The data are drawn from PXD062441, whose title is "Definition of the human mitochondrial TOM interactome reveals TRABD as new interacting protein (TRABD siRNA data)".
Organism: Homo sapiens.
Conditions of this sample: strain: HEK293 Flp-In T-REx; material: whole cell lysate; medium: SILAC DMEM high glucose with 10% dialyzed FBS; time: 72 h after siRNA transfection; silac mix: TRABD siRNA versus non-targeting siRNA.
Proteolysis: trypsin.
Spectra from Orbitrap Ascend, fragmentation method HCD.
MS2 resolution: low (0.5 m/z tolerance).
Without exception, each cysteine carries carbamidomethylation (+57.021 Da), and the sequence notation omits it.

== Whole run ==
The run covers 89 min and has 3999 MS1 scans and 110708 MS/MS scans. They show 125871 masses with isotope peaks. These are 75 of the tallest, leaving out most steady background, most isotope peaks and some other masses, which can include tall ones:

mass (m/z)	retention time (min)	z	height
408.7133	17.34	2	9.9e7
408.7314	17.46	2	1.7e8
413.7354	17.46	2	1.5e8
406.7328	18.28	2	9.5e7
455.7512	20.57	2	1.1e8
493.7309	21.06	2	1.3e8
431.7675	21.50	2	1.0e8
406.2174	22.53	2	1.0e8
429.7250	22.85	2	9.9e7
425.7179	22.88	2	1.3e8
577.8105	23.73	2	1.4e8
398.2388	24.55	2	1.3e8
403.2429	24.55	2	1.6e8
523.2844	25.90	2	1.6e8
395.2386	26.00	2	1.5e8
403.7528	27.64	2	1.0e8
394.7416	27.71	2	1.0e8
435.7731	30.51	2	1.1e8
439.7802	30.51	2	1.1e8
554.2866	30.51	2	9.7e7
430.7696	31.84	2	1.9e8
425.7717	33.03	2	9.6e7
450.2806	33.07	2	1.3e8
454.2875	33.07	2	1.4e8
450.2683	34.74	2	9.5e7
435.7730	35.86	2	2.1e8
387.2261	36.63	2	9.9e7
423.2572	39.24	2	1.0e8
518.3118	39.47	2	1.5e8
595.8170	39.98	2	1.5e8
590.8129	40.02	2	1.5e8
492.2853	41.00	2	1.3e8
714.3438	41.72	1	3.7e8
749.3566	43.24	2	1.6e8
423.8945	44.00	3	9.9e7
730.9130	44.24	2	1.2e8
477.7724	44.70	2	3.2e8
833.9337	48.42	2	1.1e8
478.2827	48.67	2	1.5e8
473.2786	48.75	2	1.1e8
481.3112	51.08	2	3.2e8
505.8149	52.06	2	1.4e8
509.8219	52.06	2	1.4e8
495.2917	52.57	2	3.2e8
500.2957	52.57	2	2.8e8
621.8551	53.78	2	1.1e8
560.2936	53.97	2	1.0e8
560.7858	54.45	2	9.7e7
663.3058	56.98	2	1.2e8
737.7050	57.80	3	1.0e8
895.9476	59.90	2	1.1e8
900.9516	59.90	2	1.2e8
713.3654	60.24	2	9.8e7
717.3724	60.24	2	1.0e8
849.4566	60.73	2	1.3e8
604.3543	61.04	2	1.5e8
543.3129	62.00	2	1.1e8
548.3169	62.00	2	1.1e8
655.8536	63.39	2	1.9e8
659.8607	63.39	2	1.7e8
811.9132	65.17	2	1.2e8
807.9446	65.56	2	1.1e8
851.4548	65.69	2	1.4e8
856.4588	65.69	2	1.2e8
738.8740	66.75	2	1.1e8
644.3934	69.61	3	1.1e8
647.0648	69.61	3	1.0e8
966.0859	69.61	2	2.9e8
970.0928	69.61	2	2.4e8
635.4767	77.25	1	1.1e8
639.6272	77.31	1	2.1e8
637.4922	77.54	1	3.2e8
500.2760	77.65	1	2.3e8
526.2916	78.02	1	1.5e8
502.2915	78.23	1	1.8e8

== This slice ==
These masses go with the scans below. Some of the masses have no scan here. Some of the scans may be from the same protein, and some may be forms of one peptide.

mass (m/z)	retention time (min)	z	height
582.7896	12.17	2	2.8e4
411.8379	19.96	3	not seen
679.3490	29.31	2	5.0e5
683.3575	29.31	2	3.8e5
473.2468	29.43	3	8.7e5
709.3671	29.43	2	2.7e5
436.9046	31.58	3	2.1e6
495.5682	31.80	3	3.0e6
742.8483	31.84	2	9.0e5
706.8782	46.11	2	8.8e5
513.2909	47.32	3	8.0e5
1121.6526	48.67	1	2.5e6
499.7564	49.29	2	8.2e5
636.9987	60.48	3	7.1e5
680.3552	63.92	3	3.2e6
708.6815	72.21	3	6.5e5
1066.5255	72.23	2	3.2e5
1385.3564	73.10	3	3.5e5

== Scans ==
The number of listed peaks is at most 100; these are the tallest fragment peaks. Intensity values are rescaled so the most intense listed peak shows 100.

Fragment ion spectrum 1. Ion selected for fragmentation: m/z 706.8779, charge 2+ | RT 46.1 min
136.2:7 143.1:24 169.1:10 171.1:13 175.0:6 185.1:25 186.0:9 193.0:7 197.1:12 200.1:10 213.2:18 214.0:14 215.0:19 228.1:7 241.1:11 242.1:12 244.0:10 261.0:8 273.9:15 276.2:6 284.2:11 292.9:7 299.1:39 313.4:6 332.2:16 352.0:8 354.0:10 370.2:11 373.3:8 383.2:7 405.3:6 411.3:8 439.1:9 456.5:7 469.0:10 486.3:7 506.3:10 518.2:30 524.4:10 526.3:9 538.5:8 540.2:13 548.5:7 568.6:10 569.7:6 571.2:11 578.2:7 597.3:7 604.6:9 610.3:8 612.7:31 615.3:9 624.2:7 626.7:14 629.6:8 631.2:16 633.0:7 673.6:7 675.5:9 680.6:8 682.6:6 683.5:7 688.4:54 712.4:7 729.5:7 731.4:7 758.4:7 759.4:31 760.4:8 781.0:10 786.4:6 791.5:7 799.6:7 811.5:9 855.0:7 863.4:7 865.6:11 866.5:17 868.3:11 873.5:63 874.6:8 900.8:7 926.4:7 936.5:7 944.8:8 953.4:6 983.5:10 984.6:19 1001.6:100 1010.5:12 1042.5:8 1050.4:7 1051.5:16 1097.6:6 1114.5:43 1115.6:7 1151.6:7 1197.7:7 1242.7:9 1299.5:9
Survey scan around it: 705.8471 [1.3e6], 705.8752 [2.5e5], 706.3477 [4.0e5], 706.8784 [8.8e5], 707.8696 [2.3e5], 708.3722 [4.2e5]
ID: VAQIQNAGLGEFR(+10.01) [99%]
Peak labels:
m/z 185.1: y(1)
m/z 332.2: y(2)
m/z 518.2: y(4)
m/z 631.2: y(5)
m/z 688.4: y(6)
m/z 759.4: y(7)
m/z 873.5: y(8)
m/z 1001.6: y(9)
m/z 1114.5: y(10)
m/z 1242.7: y(11)
m/z 171.1: b(2)
m/z 299.1: b(3)
m/z 540.2: b(5)
m/z 983.5: y(9)-H2O
m/z 1097.6: y(10)-NH3
m/z 143.1: a(2)
m/z 760.4: y(7) isotope
m/z 874.6: y(8) isotope
m/z 1115.6: y(10) isotope

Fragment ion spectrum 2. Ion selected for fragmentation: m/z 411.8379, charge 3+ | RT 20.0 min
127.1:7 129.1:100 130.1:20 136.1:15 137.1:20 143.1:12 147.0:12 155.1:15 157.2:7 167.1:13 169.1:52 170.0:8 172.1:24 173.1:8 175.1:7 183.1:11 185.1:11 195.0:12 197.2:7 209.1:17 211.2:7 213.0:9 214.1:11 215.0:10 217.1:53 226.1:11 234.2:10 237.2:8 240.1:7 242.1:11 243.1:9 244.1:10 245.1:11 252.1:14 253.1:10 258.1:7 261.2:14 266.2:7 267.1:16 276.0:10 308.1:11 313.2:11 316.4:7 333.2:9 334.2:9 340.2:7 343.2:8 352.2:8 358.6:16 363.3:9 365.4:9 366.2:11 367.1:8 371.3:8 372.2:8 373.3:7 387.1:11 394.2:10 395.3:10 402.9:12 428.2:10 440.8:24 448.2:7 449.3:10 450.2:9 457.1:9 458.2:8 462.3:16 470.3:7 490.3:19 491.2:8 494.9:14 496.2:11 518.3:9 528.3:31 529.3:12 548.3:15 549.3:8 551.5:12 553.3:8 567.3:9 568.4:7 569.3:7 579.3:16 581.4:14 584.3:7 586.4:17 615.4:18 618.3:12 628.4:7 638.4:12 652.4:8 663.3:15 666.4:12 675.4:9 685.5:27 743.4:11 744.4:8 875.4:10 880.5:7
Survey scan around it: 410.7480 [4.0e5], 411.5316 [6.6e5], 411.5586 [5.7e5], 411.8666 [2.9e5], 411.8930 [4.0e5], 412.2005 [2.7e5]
ID: LECDHCSFR(+10.01) [55%]
Peak labels:
m/z 185.1: y(1)
m/z 579.3: y(4)
m/z 358.6: y(5)^2
m/z 518.3: b(4)

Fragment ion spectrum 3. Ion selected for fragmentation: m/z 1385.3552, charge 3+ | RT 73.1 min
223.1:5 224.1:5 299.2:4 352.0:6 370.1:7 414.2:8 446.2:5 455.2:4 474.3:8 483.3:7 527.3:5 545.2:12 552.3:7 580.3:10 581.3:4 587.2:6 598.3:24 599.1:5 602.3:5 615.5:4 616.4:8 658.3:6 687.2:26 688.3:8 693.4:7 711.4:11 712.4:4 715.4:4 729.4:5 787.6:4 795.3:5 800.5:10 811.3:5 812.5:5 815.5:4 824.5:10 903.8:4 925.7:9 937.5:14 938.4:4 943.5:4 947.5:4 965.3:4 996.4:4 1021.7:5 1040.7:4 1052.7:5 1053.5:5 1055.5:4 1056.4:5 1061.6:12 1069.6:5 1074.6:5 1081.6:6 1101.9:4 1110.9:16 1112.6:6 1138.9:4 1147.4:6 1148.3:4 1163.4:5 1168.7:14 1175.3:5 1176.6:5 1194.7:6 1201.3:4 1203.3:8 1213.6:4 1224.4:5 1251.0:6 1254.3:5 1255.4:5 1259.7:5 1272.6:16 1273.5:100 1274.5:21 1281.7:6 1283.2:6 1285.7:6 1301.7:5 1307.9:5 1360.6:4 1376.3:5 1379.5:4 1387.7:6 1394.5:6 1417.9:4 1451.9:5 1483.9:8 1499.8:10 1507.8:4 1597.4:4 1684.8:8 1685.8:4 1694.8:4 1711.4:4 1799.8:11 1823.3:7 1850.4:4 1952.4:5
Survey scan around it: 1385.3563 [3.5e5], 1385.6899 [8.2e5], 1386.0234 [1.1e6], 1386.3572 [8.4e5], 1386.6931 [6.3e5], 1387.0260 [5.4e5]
ID: SYPGSQLDILIDQGK(+8.01)DDQFLLDGQLLPDNFIAACTEK(+8.01) [99%]
Peak labels:
m/z 545.2: y(4)
m/z 616.4: y(5)
m/z 687.2: y(6)
m/z 800.5: y(7)
m/z 947.5: y(8)
m/z 1061.6: y(9)
m/z 1176.6: y(10)
m/z 1273.5: y(11)
m/z 1499.8: y(13)
m/z 1684.8: y(15)
m/z 1799.8: y(16)
m/z 1483.9: y(26)^2
m/z 1597.4: y(28)^2
m/z 1711.4: y(30)^2
m/z 1952.4: y(35)^2
m/z 1074.6: b(10)
m/z 598.3: y(5)-H2O
m/z 602.3: b(6)-H2O
m/z 943.5: b(9)-H2O
m/z 1285.7: b(12)-NH3
m/z 223.1: a(2)
m/z 599.1: y(5)-H2O isotope
m/z 688.3: y(6) isotope
m/z 1274.5: y(11) isotope
m/z 1685.8: y(15) isotope

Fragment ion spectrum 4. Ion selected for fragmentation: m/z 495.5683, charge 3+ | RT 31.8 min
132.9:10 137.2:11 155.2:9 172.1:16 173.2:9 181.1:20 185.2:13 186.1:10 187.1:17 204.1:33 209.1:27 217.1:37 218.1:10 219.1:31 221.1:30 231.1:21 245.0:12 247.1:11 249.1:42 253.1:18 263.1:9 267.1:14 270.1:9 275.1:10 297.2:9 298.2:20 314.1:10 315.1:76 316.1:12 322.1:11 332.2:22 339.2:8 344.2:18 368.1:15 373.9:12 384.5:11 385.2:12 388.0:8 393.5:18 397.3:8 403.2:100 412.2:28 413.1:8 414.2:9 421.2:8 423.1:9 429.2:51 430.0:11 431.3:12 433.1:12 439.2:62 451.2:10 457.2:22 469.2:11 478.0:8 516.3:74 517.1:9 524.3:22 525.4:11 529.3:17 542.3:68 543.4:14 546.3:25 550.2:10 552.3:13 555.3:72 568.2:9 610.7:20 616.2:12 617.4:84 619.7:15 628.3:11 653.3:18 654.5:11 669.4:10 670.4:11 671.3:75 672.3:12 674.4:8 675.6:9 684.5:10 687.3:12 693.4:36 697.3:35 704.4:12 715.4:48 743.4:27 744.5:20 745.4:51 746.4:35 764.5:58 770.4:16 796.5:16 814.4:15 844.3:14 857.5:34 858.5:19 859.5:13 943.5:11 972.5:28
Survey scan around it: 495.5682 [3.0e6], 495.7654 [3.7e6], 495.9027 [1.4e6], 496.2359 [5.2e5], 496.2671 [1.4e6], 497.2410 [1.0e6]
ID: VFEHDSVELNCK(+8.01) [99%]
Peak labels:
m/z 155.2: y(1)
m/z 315.1: y(2)
m/z 429.2: y(3)
m/z 542.3: y(4)
m/z 671.3: y(5)
m/z 770.4: y(6)
m/z 857.5: y(7)
m/z 972.5: y(8)
m/z 555.3: y(9)^2
m/z 619.7: y(10)^2
m/z 693.4: y(11)^2
m/z 247.1: b(2)
m/z 628.3: b(5)
m/z 715.4: b(6)
m/z 814.4: b(7)
m/z 943.5: b(8)
m/z 137.2: y(1)-H2O
m/z 297.2: y(2)-H2O
m/z 412.2: y(3)-NH3
m/z 653.3: y(5)-H2O
m/z 219.1: a(2)
m/z 413.1: y(3)-NH3 isotope
m/z 430.0: y(3) isotope
m/z 543.4: y(4) isotope
m/z 672.3: y(5) isotope
m/z 858.5: y(7) isotope

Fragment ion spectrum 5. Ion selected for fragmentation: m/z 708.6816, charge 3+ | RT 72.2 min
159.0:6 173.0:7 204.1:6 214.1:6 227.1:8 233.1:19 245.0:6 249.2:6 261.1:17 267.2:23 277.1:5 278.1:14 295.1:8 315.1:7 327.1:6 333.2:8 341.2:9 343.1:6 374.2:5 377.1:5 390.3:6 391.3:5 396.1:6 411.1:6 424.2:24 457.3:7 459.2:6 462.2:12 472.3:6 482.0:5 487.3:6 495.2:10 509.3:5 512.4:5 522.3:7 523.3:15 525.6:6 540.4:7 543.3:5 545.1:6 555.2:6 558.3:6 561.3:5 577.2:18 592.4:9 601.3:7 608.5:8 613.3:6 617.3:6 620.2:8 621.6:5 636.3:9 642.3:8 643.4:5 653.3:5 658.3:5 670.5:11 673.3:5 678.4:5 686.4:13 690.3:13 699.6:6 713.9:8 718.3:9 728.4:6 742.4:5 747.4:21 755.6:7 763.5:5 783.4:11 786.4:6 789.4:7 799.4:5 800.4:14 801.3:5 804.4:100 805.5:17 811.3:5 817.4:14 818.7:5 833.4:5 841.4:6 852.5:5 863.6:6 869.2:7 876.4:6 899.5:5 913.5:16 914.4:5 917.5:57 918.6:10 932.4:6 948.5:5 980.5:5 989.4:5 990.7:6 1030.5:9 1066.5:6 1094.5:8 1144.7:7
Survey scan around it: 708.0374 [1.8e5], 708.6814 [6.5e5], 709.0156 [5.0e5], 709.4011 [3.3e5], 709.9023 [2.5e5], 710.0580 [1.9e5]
ID: FFPYYVYNIIGGLDEEGK [99%]
Peak labels:
m/z 204.1: y(2)
m/z 333.2: y(3)
m/z 462.2: y(4)
m/z 577.2: y(5)
m/z 690.3: y(6)
m/z 747.4: y(7)
m/z 804.4: y(8)
m/z 917.5: y(9)
m/z 459.2: y(9)^2
m/z 1030.5: y(10)
m/z 295.1: b(2)
m/z 555.2: b(4)
m/z 718.3: b(5)
m/z 817.4: b(6)
m/z 1094.5: b(8)
m/z 673.3: y(6)-NH3
m/z 786.4: y(8)-H2O
m/z 277.1: b(2)-H2O
m/z 799.4: b(6)-H2O
m/z 267.2: a(2)
m/z 278.1: b(2)-NH3 or b(4)^2
m/z 805.5: y(8) isotope
m/z 918.6: y(9) isotope

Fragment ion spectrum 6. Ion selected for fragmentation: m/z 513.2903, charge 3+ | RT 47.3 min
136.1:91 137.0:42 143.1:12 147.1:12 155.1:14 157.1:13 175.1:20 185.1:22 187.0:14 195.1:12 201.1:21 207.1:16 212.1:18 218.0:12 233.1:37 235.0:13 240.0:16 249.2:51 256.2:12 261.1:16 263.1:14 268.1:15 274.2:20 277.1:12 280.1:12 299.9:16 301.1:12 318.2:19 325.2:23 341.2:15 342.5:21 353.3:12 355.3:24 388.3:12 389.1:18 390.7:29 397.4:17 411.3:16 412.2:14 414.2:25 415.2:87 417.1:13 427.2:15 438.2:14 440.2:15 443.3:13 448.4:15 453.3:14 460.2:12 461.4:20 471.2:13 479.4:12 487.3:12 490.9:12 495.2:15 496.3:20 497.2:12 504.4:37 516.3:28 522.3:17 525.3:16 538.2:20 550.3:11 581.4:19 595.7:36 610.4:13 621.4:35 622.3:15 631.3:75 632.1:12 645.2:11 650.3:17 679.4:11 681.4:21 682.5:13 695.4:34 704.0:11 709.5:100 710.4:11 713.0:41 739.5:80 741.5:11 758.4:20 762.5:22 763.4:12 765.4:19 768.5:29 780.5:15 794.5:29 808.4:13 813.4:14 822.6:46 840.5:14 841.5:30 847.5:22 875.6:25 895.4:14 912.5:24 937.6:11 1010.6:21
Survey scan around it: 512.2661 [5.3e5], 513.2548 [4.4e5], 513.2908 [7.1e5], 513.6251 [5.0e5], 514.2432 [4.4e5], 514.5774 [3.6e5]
ID: IYADSLK(+8.01)PNIPYK(+8.01) [99%]
Peak labels:
m/z 155.1: y(1)
m/z 318.2: y(2)
m/z 415.2: y(3)
m/z 739.5: y(6)
m/z 875.6: y(7)
m/z 438.2: y(7)^2
m/z 595.7: y(10)^2
m/z 631.3: y(11)^2
m/z 713.0: y(12)^2
m/z 277.1: b(2)
m/z 550.3: b(5)
m/z 1010.6: b(9)
m/z 249.2: a(2)
m/z 136.1: immonium Y

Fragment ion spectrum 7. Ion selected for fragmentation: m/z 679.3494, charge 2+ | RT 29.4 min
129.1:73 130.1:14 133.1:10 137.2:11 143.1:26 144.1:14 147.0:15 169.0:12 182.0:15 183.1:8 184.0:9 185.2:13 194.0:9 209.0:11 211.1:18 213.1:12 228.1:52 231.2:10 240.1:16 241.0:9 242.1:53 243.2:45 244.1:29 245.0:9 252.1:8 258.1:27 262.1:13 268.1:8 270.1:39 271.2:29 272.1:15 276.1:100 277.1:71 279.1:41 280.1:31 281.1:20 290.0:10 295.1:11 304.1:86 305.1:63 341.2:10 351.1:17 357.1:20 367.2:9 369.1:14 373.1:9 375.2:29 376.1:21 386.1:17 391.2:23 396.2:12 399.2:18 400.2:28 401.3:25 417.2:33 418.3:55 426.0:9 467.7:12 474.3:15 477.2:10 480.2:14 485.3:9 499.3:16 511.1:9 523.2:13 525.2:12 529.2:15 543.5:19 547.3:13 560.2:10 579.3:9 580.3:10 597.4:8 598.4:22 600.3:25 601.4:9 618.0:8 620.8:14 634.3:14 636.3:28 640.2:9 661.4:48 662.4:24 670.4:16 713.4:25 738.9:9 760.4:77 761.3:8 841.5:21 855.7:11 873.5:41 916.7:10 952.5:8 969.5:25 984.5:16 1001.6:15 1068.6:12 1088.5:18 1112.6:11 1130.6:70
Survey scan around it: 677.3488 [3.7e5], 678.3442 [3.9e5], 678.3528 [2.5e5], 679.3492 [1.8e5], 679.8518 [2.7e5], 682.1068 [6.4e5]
ID: VQEQLGNDVVEK [99%]
Peak labels:
m/z 147.0: y(1)
m/z 276.1: y(2)
m/z 375.2: y(3)
m/z 474.3: y(4)
m/z 760.4: y(7)
m/z 873.5: y(8)
m/z 1001.6: y(9)
m/z 1130.6: y(10)
m/z 228.1: b(2)
m/z 357.1: b(3)
m/z 485.3: b(4)
m/z 598.4: b(5)
m/z 129.1: y(1)-H2O
m/z 258.1: y(2)-H2O
m/z 211.1: b(2)-NH3
m/z 580.3: b(5)-H2O
m/z 670.4: precursor-H2O^2
m/z 761.3: y(7) isotope

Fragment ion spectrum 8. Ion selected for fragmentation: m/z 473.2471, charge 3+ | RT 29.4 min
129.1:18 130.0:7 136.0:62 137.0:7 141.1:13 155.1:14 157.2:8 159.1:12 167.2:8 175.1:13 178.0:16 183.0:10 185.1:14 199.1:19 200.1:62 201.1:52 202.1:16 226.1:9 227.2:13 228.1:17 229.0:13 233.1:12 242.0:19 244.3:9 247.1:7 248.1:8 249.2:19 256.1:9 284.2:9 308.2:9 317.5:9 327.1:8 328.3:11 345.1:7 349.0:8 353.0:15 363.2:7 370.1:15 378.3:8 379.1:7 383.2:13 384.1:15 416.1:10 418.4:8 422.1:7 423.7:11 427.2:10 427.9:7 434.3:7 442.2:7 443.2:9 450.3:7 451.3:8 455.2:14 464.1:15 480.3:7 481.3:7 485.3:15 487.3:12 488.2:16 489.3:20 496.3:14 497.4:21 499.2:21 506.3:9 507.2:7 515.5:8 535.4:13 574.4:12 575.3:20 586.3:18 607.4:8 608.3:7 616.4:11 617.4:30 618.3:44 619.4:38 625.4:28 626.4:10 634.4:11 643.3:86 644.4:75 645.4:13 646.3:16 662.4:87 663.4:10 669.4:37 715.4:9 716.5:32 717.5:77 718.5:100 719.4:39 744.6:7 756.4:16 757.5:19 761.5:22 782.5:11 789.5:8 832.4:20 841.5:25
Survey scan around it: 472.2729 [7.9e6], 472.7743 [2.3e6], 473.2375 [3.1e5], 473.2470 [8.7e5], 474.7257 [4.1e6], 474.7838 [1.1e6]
ID: K(+8.01)AFSGYLGTDQSK(+8.01) [99%]
Peak labels:
m/z 155.1: y(1)
m/z 242.0: y(2)
m/z 485.3: y(4)
m/z 586.3: y(5)
m/z 643.3: y(6)
m/z 756.4: y(7)
m/z 442.2: b(4)
m/z 499.2: b(5)
m/z 662.4: b(6)
m/z 832.4: b(8)
m/z 451.3: y(8)-H2O^2
m/z 327.1: a(3)
m/z 136.0: immonium Y
m/z 663.4: b(6) isotope

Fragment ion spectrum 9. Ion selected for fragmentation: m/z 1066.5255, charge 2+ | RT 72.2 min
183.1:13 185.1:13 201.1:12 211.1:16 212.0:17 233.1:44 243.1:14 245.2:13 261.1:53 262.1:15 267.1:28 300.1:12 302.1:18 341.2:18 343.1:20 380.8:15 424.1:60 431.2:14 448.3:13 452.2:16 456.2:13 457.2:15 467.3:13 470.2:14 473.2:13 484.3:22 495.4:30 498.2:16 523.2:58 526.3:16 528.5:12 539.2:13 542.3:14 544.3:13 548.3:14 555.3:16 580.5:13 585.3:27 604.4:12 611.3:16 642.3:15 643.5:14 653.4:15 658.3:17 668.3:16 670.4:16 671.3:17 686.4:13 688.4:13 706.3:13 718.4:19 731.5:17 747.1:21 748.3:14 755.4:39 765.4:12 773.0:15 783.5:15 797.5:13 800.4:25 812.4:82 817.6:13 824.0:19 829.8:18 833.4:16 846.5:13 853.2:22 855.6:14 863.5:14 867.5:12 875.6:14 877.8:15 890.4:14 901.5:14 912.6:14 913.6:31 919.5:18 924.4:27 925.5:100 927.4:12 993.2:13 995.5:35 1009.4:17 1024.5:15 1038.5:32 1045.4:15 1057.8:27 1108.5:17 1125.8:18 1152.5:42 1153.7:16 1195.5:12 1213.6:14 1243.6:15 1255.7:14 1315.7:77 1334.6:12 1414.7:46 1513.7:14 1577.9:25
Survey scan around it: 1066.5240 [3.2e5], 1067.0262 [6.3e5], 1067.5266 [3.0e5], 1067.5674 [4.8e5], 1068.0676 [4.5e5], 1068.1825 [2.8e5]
Against scan 5, the neutral mass is about 8.01 Da heavier. Shared peaks include scan 5's b(4), b(5) and b(6). Shifted by that mass: scan 5's y(3) to 341.2, y(4) to 470.2, y(5) to 585.3, y(7) to 755.4, y(8) to 812.4.
ID: FFPYYVYNIIGGLDEEGK(+8.01) [99%]
Peak labels:
m/z 341.2: y(3)
m/z 470.2: y(4)
m/z 585.3: y(5)
m/z 755.4: y(7)
m/z 812.4: y(8)
m/z 925.5: y(9)
m/z 1038.5: y(10)
m/z 1152.5: y(11)
m/z 1315.7: y(12)
m/z 1414.7: y(13)
m/z 1577.9: y(14)
m/z 919.5: y(16)^2
m/z 993.2: y(17)^2
m/z 555.3: b(4)
m/z 718.4: b(5)
m/z 817.6: b(6)
m/z 267.1: a(2)
m/z 1057.8: precursor-H2O^2
m/z 1153.7: y(11) isotope

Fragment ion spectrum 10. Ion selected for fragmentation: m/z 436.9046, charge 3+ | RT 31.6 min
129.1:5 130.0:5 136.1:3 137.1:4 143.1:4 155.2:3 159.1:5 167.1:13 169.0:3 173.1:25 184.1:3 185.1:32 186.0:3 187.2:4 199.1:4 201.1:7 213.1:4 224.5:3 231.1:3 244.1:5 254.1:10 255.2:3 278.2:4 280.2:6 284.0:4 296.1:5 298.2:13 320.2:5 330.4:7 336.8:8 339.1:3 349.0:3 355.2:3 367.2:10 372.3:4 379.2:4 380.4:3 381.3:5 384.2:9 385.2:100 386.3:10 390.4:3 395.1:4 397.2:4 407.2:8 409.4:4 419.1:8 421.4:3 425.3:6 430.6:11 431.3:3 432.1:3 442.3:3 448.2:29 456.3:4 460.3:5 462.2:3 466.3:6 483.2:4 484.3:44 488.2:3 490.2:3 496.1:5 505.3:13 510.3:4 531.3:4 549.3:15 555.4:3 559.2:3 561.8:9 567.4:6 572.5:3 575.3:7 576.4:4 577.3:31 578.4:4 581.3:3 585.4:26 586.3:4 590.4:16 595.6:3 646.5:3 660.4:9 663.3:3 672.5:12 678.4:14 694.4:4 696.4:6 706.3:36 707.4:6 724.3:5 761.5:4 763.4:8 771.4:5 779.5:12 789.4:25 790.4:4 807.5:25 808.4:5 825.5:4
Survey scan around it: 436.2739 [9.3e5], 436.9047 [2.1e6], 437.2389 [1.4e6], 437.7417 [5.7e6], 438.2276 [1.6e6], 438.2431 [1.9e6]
ID: EGIR(+10.01)EETVSLR(+10.01) [99%]
Peak labels:
m/z 185.1: y(1)
m/z 298.2: y(2)
m/z 385.2: y(3)
m/z 484.3: y(4)
m/z 585.4: y(5)
m/z 505.3: y(8)^2
m/z 561.8: y(9)^2
m/z 590.4: y(10)^2
m/z 724.3: b(6)
m/z 167.1: y(1)-H2O
m/z 367.2: y(3)-H2O
m/z 448.2: b(4)-H2O
m/z 706.3: b(6)-H2O
m/z 159.1: a(2)
m/z 386.3: y(3) isotope
m/z 586.3: y(5) isotope
m/z 707.4: b(6)-H2O isotope

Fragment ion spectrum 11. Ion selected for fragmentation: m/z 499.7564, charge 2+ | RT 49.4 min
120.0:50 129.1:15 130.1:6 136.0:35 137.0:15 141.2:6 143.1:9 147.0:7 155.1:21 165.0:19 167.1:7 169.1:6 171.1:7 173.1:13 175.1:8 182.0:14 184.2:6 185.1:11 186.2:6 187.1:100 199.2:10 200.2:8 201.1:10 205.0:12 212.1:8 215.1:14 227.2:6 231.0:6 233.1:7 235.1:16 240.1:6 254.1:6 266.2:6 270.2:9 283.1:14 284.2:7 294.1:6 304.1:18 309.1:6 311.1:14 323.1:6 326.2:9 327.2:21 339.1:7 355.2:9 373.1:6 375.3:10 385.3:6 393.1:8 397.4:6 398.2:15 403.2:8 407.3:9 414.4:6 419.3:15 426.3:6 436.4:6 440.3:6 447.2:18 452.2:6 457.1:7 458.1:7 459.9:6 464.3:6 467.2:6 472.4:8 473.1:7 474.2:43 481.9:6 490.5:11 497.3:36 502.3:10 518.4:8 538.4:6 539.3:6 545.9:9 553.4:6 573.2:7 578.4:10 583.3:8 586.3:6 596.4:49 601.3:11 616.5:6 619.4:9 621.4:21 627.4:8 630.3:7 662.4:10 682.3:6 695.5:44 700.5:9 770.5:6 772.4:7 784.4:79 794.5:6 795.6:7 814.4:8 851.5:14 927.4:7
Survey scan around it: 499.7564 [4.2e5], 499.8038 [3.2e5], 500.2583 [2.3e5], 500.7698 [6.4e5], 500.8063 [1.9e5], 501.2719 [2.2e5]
ID: TIYFFGDK(+8.01) [99%]
Peak labels:
m/z 155.1: y(1)
m/z 270.2: y(2)
m/z 327.2: y(3)
m/z 474.2: y(4)
m/z 621.4: y(5)
m/z 784.4: y(6)
m/z 215.1: b(2)
m/z 187.1: a(2)
m/z 120.0: immonium F
m/z 136.0: immonium Y

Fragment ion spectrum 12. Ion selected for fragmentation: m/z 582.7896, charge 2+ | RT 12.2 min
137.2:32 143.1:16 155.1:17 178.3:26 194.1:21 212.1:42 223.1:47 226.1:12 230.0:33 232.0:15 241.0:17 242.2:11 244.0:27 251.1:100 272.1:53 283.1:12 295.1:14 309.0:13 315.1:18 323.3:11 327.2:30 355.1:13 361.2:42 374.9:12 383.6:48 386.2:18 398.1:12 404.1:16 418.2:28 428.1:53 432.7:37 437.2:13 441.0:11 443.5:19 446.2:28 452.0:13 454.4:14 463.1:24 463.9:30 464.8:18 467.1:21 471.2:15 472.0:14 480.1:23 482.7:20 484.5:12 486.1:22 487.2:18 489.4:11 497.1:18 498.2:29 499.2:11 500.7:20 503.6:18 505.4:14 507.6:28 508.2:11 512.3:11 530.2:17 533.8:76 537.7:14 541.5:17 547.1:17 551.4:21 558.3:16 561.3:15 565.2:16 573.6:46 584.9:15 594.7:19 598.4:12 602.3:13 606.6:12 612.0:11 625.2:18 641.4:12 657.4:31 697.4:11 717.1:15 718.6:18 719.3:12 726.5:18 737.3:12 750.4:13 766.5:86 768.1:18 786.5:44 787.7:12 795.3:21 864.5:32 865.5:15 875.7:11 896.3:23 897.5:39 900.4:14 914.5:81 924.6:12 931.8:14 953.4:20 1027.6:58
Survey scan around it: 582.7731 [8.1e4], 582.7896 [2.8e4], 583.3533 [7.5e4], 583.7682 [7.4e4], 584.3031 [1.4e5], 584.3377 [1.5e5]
ID: HLQEASATDGK(+8.01) [99%]
Peak labels:
m/z 155.1: y(1)
m/z 212.1: y(2)
m/z 327.2: y(3)
m/z 428.1: y(4)
m/z 657.4: y(7)
m/z 786.5: y(8)
m/z 914.5: y(9)
m/z 1027.6: y(10)
m/z 251.1: b(2)
m/z 508.2: b(4)
m/z 737.3: b(7)
m/z 953.4: b(9)
m/z 137.2: y(1)-H2O
m/z 361.2: b(3)-H2O
m/z 561.3: b(5)-H2O
m/z 223.1: a(2)
m/z 573.6: precursor-H2O^2
m/z 787.7: y(8) isotope

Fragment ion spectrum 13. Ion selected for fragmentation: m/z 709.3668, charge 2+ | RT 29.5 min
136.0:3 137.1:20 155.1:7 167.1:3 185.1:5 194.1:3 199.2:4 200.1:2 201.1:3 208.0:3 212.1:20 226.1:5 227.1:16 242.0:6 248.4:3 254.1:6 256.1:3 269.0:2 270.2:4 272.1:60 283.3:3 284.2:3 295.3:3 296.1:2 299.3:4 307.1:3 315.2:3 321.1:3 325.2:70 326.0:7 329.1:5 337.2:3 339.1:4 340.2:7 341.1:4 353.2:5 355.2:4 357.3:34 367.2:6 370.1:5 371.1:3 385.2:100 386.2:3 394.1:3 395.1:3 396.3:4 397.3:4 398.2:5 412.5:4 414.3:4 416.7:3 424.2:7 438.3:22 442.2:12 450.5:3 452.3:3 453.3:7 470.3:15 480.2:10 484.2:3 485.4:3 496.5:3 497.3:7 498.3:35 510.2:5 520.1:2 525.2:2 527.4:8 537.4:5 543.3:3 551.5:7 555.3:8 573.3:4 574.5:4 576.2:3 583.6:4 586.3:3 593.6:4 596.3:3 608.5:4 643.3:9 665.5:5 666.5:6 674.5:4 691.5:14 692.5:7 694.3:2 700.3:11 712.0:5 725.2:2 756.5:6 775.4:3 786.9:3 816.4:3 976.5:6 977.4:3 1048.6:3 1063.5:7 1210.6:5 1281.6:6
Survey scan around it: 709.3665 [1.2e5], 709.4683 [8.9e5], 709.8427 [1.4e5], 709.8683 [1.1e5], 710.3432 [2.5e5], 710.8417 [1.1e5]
Same neutral mass as scan 8, at another charge and at about the same time. Shared peaks include that scan's b(4), y(1), y(2), y(5), y(6) and y(7).
ID: K(+8.01)AFSGYLGTDQSK(+8.01) [90%]
Peak labels:
m/z 155.1: y(1)
m/z 242.0: y(2)
m/z 370.1: y(3)
m/z 586.3: y(5)
m/z 643.3: y(6)
m/z 756.5: y(7)
m/z 976.5: y(9)
m/z 1063.5: y(10)
m/z 1210.6: y(11)
m/z 1281.6: y(12)
m/z 355.2: b(3)
m/z 442.2: b(4)
m/z 775.4: b(7)
m/z 1048.6: b(10)
m/z 137.1: y(1)-H2O
m/z 353.2: y(3)-NH3
m/z 337.2: b(3)-H2O
m/z 424.2: b(4)-H2O
m/z 414.3: a(4)
m/z 480.2: y(9)-H2O^2 or y(9)-NH3^2
m/z 700.3: precursor-H2O^2
m/z 136.0: immonium Y
m/z 977.4: y(9) isotope

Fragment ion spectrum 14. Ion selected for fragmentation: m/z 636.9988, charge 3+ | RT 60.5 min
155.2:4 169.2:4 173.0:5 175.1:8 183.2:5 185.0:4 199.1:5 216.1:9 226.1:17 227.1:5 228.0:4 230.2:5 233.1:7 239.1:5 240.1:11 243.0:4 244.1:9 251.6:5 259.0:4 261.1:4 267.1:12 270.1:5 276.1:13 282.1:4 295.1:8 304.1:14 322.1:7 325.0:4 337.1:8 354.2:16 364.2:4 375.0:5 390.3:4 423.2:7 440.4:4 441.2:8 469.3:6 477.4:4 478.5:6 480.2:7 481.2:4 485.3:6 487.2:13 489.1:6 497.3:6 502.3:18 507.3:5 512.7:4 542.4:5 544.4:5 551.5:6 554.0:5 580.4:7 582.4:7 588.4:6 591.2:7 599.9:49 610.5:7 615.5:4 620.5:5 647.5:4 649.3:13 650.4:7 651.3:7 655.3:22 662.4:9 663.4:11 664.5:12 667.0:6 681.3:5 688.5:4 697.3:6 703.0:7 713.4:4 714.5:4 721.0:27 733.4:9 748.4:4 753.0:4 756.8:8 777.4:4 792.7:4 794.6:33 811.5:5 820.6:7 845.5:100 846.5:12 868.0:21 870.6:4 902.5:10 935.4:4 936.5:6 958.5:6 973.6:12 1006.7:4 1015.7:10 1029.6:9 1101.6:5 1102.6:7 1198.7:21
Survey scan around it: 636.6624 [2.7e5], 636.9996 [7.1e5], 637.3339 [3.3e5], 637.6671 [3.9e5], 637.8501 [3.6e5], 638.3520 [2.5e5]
ID: SSFFIEPQKPVFPETR [99%]
Peak labels:
m/z 276.1: y(2)
m/z 502.3: y(4)
m/z 649.3: y(5)
m/z 748.4: y(6)
m/z 845.5: y(7)
m/z 973.6: y(8)
m/z 487.2: y(8)^2
m/z 1101.6: y(9)
m/z 551.5: y(9)^2
m/z 1198.7: y(10)
m/z 599.9: y(10)^2
m/z 664.5: y(11)^2
m/z 721.0: y(12)^2
m/z 794.6: y(13)^2
m/z 322.1: b(3)
m/z 582.4: b(5)
m/z 936.5: b(8)
m/z 753.0: b(13)^2
m/z 485.3: y(4)-NH3
m/z 655.3: y(11)-H2O^2
m/z 902.5: y(15)-H2O^2
m/z 304.1: b(3)-H2O
m/z 441.2: a(4)
m/z 175.1: y(1) or b(2)
m/z 868.0: y(14)^2 or b(15)^2
m/z 650.4: y(5) isotope
m/z 846.5: y(7) isotope

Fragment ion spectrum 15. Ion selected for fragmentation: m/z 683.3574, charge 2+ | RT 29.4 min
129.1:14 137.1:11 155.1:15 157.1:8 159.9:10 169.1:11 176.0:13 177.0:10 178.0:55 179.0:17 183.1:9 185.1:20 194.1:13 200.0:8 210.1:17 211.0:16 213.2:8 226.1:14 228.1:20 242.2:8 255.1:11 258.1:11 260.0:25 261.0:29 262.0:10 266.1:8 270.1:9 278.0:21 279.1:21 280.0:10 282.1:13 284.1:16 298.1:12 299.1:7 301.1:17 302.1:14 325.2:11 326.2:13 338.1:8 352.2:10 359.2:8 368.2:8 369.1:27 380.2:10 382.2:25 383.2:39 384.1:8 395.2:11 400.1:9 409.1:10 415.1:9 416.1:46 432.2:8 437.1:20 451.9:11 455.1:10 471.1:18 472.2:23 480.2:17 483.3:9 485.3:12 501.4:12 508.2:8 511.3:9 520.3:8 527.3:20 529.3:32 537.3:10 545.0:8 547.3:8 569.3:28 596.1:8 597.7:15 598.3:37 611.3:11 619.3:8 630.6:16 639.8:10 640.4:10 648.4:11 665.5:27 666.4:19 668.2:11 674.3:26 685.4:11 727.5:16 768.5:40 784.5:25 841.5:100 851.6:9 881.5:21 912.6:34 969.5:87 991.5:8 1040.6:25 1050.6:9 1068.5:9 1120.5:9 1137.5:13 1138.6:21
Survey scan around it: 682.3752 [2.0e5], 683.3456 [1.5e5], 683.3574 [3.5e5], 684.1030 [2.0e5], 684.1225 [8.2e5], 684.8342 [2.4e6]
Compared with scan 7, this peptide measures about 8.02 Da heavier. The peaks in common include scan 7's b(2), b(4) and b(5). Moved by the same mass: scan 7's y(1) to 155.1, y(2) to 284.1, y(3) to 383.2, y(7) to 768.5, y(8) to 881.5.
ID: VQEQLGNDVVEK(+8.01) [99%]
Peak labels:
m/z 155.1: y(1)
m/z 284.1: y(2)
m/z 383.2: y(3)
m/z 768.5: y(7)
m/z 881.5: y(8)
m/z 1138.6: y(10)
m/z 228.1: b(2)
m/z 485.3: b(4)
m/z 598.3: b(5)
m/z 137.1: y(1)-H2O
m/z 266.1: y(2)-H2O
m/z 432.2: y(8)-H2O^2
m/z 991.5: y(9)-H2O
m/z 1120.5: y(10)-H2O
m/z 210.1: b(2)-H2O
m/z 200.0: a(2)
m/z 674.3: precursor-H2O^2
m/z 384.1: y(3) isotope

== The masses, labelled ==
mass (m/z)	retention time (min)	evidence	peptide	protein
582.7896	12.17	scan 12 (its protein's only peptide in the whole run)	HLQEASATDGK(+8.01)	GPR107 (rests on one peptide)
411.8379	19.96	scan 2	LECDHCSFR(+10.01) (uncertain)	CHAMP1, if the peptide is right
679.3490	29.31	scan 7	VQEQLGNDVVEK	PMM2
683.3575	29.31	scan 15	VQEQLGNDVVEK(+8.01)	PMM2
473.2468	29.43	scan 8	K(+8.01)AFSGYLGTDQSK(+8.01)	ESD
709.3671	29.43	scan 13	K(+8.01)AFSGYLGTDQSK(+8.01)	ESD
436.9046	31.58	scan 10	EGIR(+10.01)EETVSLR(+10.01)	PSMB1
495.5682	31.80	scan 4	VFEHDSVELNCK(+8.01)	ESD
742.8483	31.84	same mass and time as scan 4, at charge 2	VFEHDSVELNCK(+8.01)	ESD
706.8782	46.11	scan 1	VAQIQNAGLGEFR(+10.01)	ISY1
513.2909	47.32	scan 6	IYADSLK(+8.01)PNIPYK(+8.01)	AFDN
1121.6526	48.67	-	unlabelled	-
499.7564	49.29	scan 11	TIYFFGDK(+8.01)	PMM2
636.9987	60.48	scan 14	SSFFIEPQKPVFPETR	CHAMP1
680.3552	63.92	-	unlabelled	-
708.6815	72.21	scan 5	FFPYYVYNIIGGLDEEGK	PSMB1
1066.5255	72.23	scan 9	FFPYYVYNIIGGLDEEGK(+8.01)	PSMB1
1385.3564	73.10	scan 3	SYPGSQLDILIDQGK(+8.01)DDQFLLDGQLLPDNFIAACTEK(+8.01)	ESD

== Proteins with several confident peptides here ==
- Scans 3, 4, 8 and 13: 3 peptides of S-formylglutathione hydrolase (ESD, P10768). These scans cover residues 18-29, 186-198 and 210-246 of its 282 residues.
- Scans 5, 9 and 10: 2 peptides of Proteasome subunit beta type-1 (PSMB1, P20618). These scans cover residues 129-146 and 229-239 of its 241 residues.
- Scans 7, 11 and 15: 2 peptides of Phosphomannomutase 2 (PMM2, O15305). These scans cover residues 52-63 and 203-210 of its 246 residues.